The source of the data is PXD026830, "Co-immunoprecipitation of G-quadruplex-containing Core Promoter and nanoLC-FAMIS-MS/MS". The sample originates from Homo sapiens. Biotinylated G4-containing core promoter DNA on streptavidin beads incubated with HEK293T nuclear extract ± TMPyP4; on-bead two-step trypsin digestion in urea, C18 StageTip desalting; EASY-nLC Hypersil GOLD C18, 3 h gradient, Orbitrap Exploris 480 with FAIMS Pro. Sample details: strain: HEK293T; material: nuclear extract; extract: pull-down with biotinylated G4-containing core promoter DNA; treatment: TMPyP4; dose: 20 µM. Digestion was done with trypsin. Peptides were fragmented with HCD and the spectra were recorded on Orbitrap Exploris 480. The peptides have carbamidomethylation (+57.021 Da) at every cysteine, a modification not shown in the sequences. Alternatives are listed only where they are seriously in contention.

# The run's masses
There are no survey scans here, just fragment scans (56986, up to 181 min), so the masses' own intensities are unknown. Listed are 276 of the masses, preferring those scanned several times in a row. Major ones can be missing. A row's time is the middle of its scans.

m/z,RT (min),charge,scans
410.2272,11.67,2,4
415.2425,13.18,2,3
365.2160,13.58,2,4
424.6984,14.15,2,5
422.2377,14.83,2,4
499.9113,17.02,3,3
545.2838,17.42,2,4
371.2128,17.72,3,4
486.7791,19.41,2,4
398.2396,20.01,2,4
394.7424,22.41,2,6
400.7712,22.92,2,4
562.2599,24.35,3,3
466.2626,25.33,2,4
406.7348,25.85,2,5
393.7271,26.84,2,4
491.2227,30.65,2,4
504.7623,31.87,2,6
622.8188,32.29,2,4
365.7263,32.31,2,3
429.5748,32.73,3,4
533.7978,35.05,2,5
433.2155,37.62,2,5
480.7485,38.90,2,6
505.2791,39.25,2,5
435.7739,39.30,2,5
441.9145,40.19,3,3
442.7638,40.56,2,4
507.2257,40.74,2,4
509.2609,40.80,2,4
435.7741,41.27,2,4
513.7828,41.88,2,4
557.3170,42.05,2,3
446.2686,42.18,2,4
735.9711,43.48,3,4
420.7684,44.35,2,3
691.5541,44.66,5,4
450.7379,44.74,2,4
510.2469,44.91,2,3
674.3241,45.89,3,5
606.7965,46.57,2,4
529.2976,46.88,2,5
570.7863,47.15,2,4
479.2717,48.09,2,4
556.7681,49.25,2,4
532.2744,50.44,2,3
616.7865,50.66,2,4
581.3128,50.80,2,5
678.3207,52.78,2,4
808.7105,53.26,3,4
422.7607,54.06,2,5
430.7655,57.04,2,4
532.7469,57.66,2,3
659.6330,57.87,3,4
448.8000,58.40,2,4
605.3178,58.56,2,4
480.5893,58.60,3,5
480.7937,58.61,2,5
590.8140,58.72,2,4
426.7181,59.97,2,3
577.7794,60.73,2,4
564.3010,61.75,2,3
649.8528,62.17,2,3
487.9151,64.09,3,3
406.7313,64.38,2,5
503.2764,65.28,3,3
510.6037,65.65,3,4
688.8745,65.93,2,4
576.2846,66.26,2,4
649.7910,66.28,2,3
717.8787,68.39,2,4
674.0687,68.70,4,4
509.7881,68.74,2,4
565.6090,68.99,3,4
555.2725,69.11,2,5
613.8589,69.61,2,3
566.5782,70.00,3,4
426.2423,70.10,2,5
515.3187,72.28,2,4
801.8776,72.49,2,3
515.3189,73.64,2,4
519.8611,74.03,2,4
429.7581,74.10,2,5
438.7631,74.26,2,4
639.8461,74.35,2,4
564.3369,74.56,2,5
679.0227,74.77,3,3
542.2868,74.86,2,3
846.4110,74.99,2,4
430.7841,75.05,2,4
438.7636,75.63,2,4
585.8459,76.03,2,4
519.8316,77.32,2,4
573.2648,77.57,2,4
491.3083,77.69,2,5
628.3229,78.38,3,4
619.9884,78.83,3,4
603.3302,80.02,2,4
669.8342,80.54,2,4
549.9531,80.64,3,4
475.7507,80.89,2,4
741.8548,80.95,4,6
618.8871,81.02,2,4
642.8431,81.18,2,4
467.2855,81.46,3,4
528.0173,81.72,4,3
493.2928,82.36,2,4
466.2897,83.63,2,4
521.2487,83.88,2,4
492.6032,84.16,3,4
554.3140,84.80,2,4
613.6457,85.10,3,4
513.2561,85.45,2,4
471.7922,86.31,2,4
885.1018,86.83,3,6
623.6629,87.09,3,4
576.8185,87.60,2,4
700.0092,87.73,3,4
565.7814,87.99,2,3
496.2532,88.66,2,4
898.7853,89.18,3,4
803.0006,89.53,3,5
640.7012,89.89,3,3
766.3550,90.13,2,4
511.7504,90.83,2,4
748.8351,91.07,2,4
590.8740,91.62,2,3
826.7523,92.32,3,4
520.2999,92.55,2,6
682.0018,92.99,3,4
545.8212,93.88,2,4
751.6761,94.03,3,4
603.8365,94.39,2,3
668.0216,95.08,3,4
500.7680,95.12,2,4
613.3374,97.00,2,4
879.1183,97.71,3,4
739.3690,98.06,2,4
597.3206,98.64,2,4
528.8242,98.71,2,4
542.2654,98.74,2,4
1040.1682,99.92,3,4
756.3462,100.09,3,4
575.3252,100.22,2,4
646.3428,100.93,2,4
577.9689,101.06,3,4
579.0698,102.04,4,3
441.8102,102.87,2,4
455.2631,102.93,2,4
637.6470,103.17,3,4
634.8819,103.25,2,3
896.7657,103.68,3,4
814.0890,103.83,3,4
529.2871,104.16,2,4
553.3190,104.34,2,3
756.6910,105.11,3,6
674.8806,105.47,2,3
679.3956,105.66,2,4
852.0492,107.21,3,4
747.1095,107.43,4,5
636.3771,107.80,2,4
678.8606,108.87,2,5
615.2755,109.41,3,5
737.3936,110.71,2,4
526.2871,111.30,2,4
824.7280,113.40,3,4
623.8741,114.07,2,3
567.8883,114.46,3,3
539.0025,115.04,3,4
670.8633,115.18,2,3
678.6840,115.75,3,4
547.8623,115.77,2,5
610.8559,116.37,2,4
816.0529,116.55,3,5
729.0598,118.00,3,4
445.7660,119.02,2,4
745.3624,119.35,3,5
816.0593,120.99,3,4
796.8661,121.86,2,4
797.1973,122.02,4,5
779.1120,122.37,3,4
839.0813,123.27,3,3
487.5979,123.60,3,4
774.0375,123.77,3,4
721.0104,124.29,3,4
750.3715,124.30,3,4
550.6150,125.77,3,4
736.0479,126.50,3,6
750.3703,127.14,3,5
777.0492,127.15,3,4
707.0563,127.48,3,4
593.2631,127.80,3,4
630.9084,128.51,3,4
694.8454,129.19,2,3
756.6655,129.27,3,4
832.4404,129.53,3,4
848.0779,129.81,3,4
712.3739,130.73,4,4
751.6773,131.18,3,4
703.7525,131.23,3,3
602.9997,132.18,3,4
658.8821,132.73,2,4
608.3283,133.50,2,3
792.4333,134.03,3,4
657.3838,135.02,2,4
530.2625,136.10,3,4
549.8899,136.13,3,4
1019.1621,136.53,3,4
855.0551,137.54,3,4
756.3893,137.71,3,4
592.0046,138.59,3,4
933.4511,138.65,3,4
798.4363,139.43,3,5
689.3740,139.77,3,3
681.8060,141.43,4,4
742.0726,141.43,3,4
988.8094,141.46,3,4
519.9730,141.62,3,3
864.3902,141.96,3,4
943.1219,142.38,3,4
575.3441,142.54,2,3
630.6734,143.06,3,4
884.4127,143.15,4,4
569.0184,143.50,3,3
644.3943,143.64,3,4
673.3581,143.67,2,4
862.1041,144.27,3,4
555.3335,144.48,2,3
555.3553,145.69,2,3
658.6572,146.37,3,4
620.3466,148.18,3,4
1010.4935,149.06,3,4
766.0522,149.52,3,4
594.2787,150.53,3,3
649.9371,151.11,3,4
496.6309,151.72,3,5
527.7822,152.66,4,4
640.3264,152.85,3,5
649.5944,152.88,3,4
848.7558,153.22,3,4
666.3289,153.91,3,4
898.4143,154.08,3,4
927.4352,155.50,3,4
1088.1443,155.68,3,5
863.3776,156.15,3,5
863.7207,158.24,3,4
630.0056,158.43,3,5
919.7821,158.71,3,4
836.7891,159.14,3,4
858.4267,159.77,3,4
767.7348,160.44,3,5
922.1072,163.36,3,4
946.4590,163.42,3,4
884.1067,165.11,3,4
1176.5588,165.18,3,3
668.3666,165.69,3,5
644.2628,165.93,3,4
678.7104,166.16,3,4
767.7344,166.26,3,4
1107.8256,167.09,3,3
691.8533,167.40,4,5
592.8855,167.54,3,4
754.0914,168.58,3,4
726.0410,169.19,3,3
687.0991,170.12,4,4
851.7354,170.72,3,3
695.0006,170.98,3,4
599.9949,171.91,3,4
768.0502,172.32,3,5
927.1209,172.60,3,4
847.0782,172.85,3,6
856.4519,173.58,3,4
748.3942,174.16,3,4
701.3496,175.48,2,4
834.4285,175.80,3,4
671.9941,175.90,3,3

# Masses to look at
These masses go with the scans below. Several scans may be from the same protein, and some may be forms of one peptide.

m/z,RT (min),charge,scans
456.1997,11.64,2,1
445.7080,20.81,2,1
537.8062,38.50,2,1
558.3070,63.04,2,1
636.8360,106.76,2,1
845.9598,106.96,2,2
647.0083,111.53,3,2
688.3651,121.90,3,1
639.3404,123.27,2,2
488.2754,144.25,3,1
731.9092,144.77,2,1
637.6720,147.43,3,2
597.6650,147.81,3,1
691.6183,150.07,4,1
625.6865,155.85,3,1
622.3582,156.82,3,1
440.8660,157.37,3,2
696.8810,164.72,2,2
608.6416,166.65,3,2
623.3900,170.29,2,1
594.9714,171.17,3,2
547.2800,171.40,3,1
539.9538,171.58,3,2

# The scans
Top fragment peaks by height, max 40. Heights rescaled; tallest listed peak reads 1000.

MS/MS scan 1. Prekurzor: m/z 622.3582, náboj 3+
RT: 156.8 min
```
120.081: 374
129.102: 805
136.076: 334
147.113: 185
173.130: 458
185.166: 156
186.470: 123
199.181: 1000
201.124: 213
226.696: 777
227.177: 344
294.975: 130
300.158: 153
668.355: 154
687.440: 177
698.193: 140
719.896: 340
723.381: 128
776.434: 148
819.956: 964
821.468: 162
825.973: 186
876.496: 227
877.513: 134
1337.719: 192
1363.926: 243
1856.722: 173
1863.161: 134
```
Marked peaks: 147.11: y1 +K, 687.44: y6, 719.90: y13^2, 776.43: y14^2 +I, 819.96: y15^2 +S, 876.50: y16^2 +L, 227.18: b2 +IL, 129.10: y1-H2O, 199.18: a2, 300.16: internal IGE
First choice: ILSISADIETIGEILKK, carrying a sodium ion in place of a proton (+21.982 Da) at an undetermined site [0.40]

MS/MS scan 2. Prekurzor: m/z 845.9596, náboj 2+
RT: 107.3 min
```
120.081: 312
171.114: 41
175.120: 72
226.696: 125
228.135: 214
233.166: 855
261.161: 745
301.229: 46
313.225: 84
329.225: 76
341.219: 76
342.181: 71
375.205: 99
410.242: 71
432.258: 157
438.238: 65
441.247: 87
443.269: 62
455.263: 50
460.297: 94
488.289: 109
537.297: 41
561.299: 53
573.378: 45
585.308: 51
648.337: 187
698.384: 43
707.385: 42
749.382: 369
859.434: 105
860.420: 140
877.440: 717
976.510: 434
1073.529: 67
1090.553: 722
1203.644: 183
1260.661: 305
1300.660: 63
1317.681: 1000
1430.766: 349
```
Marked peaks: 175.12: y1 +R, 432.26: y4 +SGL, 561.30: y5 +E, 648.34: y6 +S, 749.38: y7 +T, 877.44: y8 +Q, 976.51: y9 +V, 1090.55: y10 +N, 1203.64: y11 +L, 1260.66: y12 +G, 1317.68: y13 +G, 1430.77: y14 +I, 261.16: b2 +LF, 488.29: b5 +IGG, 859.43: y8-H2O, 860.42: y8-NH3, 1073.53: y10-NH3, 1300.66: y13-NH3, 698.38: b7-NH3, 233.17: a2, 460.30: a5, 171.11: internal IG, 228.14: internal LN, 341.22: internal IGGL, 342.18: internal NVQ, 375.21: internal FIGG, 455.26: internal LNVQ, 120.08: F immonium
First choice: LFIGGLNVQTSESGLR [0.99]

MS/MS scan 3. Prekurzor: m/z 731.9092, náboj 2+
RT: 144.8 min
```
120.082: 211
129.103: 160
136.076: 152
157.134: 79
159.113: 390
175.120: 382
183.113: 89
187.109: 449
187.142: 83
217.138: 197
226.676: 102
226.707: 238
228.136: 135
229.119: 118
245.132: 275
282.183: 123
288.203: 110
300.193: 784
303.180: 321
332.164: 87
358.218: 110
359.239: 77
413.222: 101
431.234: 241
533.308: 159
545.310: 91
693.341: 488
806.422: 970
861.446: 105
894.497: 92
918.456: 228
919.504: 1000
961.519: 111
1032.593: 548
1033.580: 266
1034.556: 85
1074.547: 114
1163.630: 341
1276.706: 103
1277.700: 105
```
Marked peaks: 288.20: y2 +VR[+14.0157], 359.24: y3 +A, 533.31: y5 +SS, 693.34: y6 +C, 806.42: y7 +I, 919.50: y8 +I, 1032.59: y9 +L, 1163.63: y10 +M, 1276.71: y11 +L, 187.11: b2 +SV, 300.19: b3 +L, 431.23: b4 +M, 282.18: b3-H2O, 413.22: b4-H2O, 159.11: a2, 217.14: internal LM-CO, 245.13: internal LM, 358.22: internal LML, 1277.70: y11 isotope
First choice: SVLMLIICSSAVR[+14.0157] [0.30]

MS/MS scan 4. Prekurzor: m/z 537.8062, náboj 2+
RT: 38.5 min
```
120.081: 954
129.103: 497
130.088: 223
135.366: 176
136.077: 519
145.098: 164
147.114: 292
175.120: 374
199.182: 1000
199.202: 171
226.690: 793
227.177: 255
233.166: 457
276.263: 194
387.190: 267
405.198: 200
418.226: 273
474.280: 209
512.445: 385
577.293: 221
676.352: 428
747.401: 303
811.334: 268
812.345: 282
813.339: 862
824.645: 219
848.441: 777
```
Marked peaks: 147.11: y1 +K, 405.20: y3 +EE, 676.35: y6 +GTI, 747.40: y7 +A, 848.44: y8 +T, 227.18: b2 +LL, 129.10: y1-H2O, 130.09: y1-NH3, 387.19: y3-H2O, 199.18: a2
First choice: LLTAGTIEEK [0.99]

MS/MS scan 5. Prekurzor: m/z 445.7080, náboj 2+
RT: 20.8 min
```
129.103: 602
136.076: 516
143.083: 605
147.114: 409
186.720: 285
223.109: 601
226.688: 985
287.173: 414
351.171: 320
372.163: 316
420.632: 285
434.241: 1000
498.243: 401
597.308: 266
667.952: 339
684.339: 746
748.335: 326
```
Marked peaks: 147.11: y1 +K, 351.17: y3 +GM[+15.9949], 498.24: y4 +F, 748.34: y6 +SY, 143.08: b2 +AA, 129.10: y1-H2O, 287.17: y3-CH4SO, 434.24: y4-CH4SO, 597.31: y5-CH4SO, 684.34: y6-CH4SO, 136.08: Y immonium
First choice: AASYFGM[+15.9949]K [0.99]

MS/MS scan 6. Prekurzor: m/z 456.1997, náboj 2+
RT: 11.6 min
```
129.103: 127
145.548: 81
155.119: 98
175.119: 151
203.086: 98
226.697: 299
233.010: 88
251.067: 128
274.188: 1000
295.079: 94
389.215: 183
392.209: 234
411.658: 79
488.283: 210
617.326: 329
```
Marked peaks: 175.12: y1 +R, 274.19: y2 +V, 389.22: y3 +D, 488.28: y4 +V, 617.33: y5 +E, 295.08: b2 +M[+15.9949]M[+15.9949]
First choice: M[+15.9949]M[+15.9949]EVDVR [0.99]

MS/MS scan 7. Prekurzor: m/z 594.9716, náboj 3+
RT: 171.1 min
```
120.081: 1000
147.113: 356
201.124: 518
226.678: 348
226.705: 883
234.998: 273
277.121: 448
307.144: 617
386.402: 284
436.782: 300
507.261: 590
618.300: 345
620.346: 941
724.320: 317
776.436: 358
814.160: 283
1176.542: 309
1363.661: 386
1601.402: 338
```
Marked peaks: 147.11: y1 +K, 307.14: y2 +C, 507.26: y4 +SL, 620.35: y5 +L, 776.44: y7 +GV, 201.12: a2, 277.12: internal FE, 120.08: F immonium
First choice: EVFELLEM[+15.9949]GVLSLCK [0.90]

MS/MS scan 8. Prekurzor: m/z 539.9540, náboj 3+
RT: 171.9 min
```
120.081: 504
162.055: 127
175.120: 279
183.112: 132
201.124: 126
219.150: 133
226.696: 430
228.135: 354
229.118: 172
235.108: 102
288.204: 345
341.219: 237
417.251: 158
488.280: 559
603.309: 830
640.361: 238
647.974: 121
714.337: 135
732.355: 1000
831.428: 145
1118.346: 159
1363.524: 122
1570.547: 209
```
Marked peaks: 175.12: y1 +R, 288.20: y2 +L, 417.25: y3 +E, 488.28: y4 +A, 603.31: y5 +D, 732.36: y6 +E, 831.43: y7 +V, 228.14: b2 +LN, 341.22: b3 +L, 640.36: b6 +VEA, 714.34: y6-H2O, 201.12: internal VE-CO, 229.12: internal VE, 120.08: F immonium
First choice: LNLVEAFVEDAELR [0.99]

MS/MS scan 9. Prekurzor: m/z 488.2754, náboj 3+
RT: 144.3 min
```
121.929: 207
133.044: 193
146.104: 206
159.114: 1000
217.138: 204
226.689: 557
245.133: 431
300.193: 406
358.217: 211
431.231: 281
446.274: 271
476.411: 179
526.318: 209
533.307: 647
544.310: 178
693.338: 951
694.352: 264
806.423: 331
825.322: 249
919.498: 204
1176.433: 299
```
Marked peaks: 446.27: y4, 533.31: y5 +S, 693.34: y6 +C, 806.42: y7 +I, 919.50: y8 +I, 300.19: b3 +SVL, 431.23: b4 +M, 159.11: a2, 217.14: internal LM-CO, 245.13: internal LM, 358.22: internal LML, 133.04: C(cam) immonium
First choice: SVLMLIICSSAVR[+14.0157] [0.85]

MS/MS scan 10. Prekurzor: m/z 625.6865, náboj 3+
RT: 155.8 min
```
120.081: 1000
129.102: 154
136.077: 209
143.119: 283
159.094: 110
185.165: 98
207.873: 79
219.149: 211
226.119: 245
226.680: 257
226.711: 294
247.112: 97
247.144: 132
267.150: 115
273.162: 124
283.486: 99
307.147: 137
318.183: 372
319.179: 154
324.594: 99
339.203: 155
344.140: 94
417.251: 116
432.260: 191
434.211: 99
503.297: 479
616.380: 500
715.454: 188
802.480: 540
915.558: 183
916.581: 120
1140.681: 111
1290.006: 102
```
Marked peaks: 319.18: y3 +GSR, 432.26: y4 +L, 503.30: y5 +A, 616.38: y6 +I, 715.45: y7 +V, 802.48: y8 +S, 915.56: y9 +L, 1140.68: y11 +PQ, 318.18: b3 +GIF, 417.25: b4 +V, 143.12: a2, 219.15: internal FV-CO, 226.12: internal PQ, 247.14: internal FV, 339.20: internal PQL, 120.08: F immonium
First choice: GIFVFGNPQLSVIALGSR [0.99]

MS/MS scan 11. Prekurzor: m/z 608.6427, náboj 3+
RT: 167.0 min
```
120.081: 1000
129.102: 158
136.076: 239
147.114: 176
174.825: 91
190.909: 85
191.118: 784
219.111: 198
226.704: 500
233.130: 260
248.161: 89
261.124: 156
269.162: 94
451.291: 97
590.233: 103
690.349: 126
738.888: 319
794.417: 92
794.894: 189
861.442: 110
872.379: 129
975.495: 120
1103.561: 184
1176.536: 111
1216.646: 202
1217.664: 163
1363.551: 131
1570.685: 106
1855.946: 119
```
Marked peaks: 147.11: y1 +K, 248.16: y2 +T, 861.44: y7, 1103.56: y9 +EI, 1216.65: y10 +L, 690.35: y11^2 +Y, 738.89: y12^2 +P, 219.11: b2 +AF, 129.10: y1-H2O, 794.89: y13-NH3^2, 191.12: a2, 233.13: internal PY-CO, 261.12: internal PY, 120.08: F immonium, 136.08: Y immonium
First choice: AFEPYLEILEVYSTK plus a sodium ion in place of a proton (+21.982 Da), site not determined [0.90]

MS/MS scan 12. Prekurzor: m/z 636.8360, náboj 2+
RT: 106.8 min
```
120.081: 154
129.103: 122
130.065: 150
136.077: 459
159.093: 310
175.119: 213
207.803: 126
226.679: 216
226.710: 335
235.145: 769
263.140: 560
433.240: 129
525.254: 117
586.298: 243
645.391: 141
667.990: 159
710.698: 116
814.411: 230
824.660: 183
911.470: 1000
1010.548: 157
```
Marked peaks: 175.12: y1 +R, 586.30: y4 +FYT, 814.41: y6 +LD, 911.47: y7 +P, 1010.55: y8 +V, 263.14: b2 +VY, 235.15: a2, 120.08: F immonium, 136.08: Y immonium
First choice: VYVPLDFYTR [0.99]

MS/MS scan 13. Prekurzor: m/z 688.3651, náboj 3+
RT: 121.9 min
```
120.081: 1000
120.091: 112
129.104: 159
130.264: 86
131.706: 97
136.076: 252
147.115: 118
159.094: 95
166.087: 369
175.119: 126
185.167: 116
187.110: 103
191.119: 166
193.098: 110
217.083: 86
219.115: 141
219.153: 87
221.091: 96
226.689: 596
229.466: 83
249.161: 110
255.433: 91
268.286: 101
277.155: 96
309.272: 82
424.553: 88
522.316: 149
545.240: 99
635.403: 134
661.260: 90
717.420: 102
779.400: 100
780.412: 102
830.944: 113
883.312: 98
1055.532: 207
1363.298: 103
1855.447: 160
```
Marked peaks: -
First choice: no confident match

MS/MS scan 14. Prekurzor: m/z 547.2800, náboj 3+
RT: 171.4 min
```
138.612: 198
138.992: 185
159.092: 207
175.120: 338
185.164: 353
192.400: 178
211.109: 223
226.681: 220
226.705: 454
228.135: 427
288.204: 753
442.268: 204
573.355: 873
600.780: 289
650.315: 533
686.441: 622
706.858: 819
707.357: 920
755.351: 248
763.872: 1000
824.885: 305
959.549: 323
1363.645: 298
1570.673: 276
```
Marked peaks: 175.12: y1 +R, 288.20: y2 +L, 600.78: y10^2, 650.32: y11^2 +V, 706.86: y12^2 +L, 228.14: b2 +LN, 211.11: b2-NH3, 707.36: y12^2 isotope
First choice: LNLVEAFVEDAELR with a sodium ion in place of a proton (+21.982 Da) (unlocalised) [0.40]

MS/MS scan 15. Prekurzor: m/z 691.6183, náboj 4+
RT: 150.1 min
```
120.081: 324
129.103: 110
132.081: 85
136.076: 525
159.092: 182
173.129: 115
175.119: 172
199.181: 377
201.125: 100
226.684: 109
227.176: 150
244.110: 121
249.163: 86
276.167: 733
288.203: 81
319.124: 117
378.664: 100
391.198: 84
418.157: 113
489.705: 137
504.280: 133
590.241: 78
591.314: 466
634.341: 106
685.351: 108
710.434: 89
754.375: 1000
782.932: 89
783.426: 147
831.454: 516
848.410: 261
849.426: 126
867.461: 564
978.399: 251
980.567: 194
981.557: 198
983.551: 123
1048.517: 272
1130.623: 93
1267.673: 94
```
Marked peaks: 175.12: y1 +R, 710.43: y6, 983.55: y8 +CI, 1130.62: y9 +F, 1267.67: y10 +H, 634.34: y10^2, 782.93: y13^2 +PSI, 831.45: y14^2 +P, 244.11: b2 +GW, 120.08: F immonium, 159.09: W immonium
First choice: GWNLNQLQFPPSIHFCITLLHAR as its M+1 isotope [0.85]

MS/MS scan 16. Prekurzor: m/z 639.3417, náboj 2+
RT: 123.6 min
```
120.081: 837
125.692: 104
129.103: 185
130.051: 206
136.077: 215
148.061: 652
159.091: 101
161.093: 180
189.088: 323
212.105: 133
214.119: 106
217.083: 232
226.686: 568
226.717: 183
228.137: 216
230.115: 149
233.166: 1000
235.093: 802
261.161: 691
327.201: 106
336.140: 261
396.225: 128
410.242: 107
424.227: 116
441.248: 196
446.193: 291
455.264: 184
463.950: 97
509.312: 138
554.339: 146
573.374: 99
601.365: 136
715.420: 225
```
Compared with scan 2, the neutral mass is about 413.24 Da lighter. Shared peaks include scan 2's b2. Moved by the same mass: that scan's y5 to 148.06 (y1 here), y7 to 336.14 (y3 here).
Marked peaks: 148.06: y1 +E, 235.09: y2 +S, 336.14: y3 +T, 261.16: b2 +LF, 601.37: b6, 715.42: b7 +N, 130.05: y1-H2O, 217.08: y2-H2O, 446.19: y4-H2O, 233.17: a2, 573.37: a6, 161.09: internal TS-CO, 189.09: internal TS, 212.11: internal QT-H2O, 214.12: internal NV, 228.14: internal LN, 230.12: internal QT, 327.20: internal LNV, 455.26: internal LNVQ, 120.08: F immonium
First choice: LFIGGLNVQTSE [0.99]

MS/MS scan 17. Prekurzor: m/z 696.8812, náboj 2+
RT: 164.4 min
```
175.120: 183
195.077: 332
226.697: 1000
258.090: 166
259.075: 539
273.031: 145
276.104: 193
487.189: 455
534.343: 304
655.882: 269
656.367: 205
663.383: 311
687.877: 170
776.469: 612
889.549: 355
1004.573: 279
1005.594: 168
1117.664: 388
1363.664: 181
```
Marked peaks: 175.12: y1 +R, 534.34: y4 +VFL, 663.38: y5 +E, 776.47: y6 +L, 889.55: y7 +I, 1004.57: y8 +D, 1117.66: y9 +L, 276.10: b2 +QM[+15.9949], 258.09: b2-H2O, 259.08: b2-NH3, 487.19: b4-NH3, 687.88: precursor-H2O^2
First choice: QM[+15.9949]LDILEVFLR [0.99]

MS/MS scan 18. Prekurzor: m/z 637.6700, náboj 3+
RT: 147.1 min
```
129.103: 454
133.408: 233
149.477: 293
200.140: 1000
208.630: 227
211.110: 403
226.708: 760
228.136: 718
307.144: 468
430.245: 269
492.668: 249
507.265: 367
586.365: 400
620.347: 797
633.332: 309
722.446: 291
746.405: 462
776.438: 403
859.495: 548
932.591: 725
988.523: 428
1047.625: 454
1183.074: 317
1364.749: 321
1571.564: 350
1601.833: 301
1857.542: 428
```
Relative to scan 7, this peptide measures about 128.10 Da heavier. The peaks in common include that scan's y2, y4, y5 and y7.
Marked peaks: 307.14: y2 +CK, 507.27: y4 +SL, 620.35: y5 +L, 776.44: y7 +GV, 633.33: b5, 746.41: b6 +L, 859.50: b7 +L, 430.25: b7^2, 988.52: b8 +E, 129.10: y1-H2O
First choice: KEVFELLEM[+15.9949]GVLSLCK [0.99]

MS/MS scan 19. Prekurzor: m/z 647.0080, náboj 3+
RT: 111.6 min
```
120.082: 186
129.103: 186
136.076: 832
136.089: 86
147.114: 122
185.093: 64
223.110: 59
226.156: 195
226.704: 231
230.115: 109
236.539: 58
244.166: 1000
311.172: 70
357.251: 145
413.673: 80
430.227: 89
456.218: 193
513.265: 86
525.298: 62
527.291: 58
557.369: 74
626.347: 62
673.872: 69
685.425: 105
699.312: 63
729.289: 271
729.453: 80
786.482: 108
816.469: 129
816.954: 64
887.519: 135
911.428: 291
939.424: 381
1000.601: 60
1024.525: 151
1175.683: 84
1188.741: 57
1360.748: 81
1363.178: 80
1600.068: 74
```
Marked peaks: 147.11: y1 +K, 244.17: y2 +P, 357.25: y3 +I, 557.37: y5 +VT, 685.43: y6 +Q, 786.48: y7 +T, 887.52: y8 +T, 1000.60: y9 +I, 816.47: y16^2, 729.29: b8, 939.42: b10 +PI, 129.10: y1-H2O, 226.16: y2-H2O, 911.43: a10, 230.12: internal TQ, 136.08: Y immonium
First choice: GSYGDLGGPIITTQVTIPK with a sodium ion in place of a proton (+21.982 Da); the site is not settled [0.90]

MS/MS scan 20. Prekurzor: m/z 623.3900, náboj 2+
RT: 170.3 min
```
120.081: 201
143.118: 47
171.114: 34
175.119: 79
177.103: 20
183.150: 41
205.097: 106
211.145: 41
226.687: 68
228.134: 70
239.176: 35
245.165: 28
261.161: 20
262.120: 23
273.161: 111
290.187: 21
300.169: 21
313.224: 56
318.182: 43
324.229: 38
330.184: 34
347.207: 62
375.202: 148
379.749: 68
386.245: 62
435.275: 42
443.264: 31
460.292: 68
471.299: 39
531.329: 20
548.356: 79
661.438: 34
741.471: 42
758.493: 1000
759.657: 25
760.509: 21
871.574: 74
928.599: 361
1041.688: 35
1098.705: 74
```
Marked peaks: 175.12: y1 +R, 435.28: y3 +FL, 548.36: y4 +L, 661.44: y5 +I, 758.49: y6 +P, 379.75: y6^2, 871.57: y7 +L, 928.60: y8 +G, 1041.69: y9 +I, 1098.71: y10 +G, 205.10: b2 +FG, 318.18: b3 +I, 375.20: b4 +G, 531.33: y4-NH3, 741.47: y6-NH3, 300.17: b3-H2O, 177.10: a2, 290.19: a3, 347.21: a4, 143.12: internal GI-CO, 171.11: internal GI, 183.15: internal LP-CO, 211.15: internal LP, 228.13: internal GIG, 261.16: internal LF, 324.23: internal LPI, 471.30: internal PILF, 120.08: F immonium
First choice: FGIGLPILFLR [0.99]

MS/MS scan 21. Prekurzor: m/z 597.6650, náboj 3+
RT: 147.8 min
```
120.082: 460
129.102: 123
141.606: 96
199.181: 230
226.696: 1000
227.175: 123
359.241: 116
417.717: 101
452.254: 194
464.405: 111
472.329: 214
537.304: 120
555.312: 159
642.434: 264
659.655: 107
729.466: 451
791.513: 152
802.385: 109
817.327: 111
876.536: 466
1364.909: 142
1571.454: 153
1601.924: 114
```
Marked peaks: 359.24: y3 +ALR, 472.33: y4 +I, 642.43: y6 +GL, 729.47: y7 +S, 876.54: y8 +F, 227.18: b2 +IL, 802.39: b7, 199.18: a2, 120.08: F immonium
First choice: ILNGEM[+15.9949]QIFSGLIALR [0.90]

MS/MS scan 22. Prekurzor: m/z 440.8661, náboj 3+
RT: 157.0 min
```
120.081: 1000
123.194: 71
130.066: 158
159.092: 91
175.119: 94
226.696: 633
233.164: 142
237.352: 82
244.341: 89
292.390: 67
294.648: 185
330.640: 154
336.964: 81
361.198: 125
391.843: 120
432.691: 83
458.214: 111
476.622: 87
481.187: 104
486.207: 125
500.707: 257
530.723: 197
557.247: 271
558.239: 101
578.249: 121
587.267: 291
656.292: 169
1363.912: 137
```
Marked peaks: 175.12: y1 +R, 361.20: y2 +W, 481.19: y6^2, 530.72: y7^2 +V, 587.27: y8^2 +L, 391.84: y8^3, 458.21: y3-NH3, 578.25: y8-H2O^2, 233.16: a2, 120.08: F immonium, 159.09: W immonium
First choice: FLVFDWNWR and a calcium ion in place of two protons (+37.947 Da), position not fixed by the fragments [0.90]

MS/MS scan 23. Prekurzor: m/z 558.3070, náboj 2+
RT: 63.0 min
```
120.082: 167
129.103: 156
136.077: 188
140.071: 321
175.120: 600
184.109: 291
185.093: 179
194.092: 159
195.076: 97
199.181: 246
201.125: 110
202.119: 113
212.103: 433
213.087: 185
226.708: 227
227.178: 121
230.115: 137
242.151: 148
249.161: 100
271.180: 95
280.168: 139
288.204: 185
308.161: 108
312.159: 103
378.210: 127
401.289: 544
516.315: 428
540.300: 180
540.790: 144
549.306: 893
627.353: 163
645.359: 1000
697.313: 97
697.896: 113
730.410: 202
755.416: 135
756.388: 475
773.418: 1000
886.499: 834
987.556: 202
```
Marked peaks: 175.12: y1 +R, 288.20: y2 +L, 401.29: y3 +L, 516.32: y4 +D, 645.36: y5 +E, 773.42: y6 +Q, 886.50: y7 +L, 987.56: y8 +T, 230.12: b2 +QT, 271.18: y2-NH3, 627.35: y5-H2O, 756.39: y6-NH3, 378.21: y6-H2O^2, 212.10: b2-H2O, 213.09: b2-NH3, 697.31: b6-H2O, 202.12: a2, 549.31: precursor-H2O^2, 199.18: internal LL-CO, 227.18: internal LL, 242.15: internal LQ
First choice: QTLQEDLLR [0.99]

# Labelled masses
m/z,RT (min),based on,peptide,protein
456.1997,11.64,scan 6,M[+15.9949]M[+15.9949]EVDVR,SGPL1
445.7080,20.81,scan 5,AASYFGM[+15.9949]K,SGPL1
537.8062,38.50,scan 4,LLTAGTIEEK,ERCC6
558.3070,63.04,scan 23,QTLQEDLLR,MSH2
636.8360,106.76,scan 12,VYVPLDFYTR,SRSF10
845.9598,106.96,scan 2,LFIGGLNVQTSESGLR,HNRNPA0
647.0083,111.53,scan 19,"GSYGDLGGPIITTQVTIPK and a sodium ion in place of a proton (+21.982 Da), position not fixed by the fragments",HNRNPK
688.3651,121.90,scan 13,unassigned,-
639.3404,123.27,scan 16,LFIGGLNVQTSE,HNRNPA0
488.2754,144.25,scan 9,SVLMLIICSSAVR[+14.0157],CMSS1
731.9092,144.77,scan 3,SVLMLIICSSAVR[+14.0157] (only a guess),"CMSS1, if the peptide is right"
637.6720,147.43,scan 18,KEVFELLEM[+15.9949]GVLSLCK,CMSS1
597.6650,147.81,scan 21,ILNGEM[+15.9949]QIFSGLIALR,ERCC6
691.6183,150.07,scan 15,GWNLNQLQFPPSIHFCITLLHAR as its M+1 isotope,SGPL1
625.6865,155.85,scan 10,GIFVFGNPQLSVIALGSR,SGPL1
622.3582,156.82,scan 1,"ILSISADIETIGEILKK and a sodium ion in place of a proton (+21.982 Da), position not fixed by the fragments (only a guess)","HNRNPK, if the peptide is right"
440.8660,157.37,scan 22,FLVFDWNWR with a calcium ion in place of two protons (+37.947 Da) (unlocalised),CMSS1
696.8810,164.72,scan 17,QM[+15.9949]LDILEVFLR,ERCC6
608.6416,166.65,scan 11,"AFEPYLEILEVYSTK, carrying a sodium ion in place of a proton (+21.982 Da) at an undetermined site",SGPL1
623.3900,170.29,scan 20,FGIGLPILFLR,WRN
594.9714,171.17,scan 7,EVFELLEM[+15.9949]GVLSLCK,CMSS1
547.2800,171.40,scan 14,"LNLVEAFVEDAELR and a sodium ion in place of a proton (+21.982 Da), position not fixed by the fragments (only a guess)","MSH2, if the peptide is right"
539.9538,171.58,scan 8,LNLVEAFVEDAELR,MSH2

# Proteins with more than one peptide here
- Scans 2 and 16: 2 peptides of Heterogeneous nuclear ribonucleoprotein A0 (HNRNPA0, Q13151). These scans cover residues 9-24 of its 305 residues.
- Scans 4, 17 and 21: 3 peptides of DNA excision repair protein ERCC-6 (ERCC6, Q03468). These scans cover residues 788-803, 866-876 and 962-971 of its 1493 residues.
- Scans 5, 6, 10, 11 and 15: 5 peptides of Sphingosine-1-phosphate lyase 1 (SGPL1, O95470). These scans cover residues 11-25, 248-255, 264-270, 439-456 and 471-493 of its 568 residues.
- Scans 7, 9, 18 and 22: 4 peptides of Protein CMSS1 (CMSS1, Q9BQ75). These scans cover residues 155-167, 232-240 and 255-270 of its 279 residues. Scan 3 may belong here too.
- Scans 8 and 23: 2 peptides of DNA mismatch repair protein Msh2 (MSH2, P43246). These scans cover residues 360-382 of its 934 residues. Scan 14 may belong here too.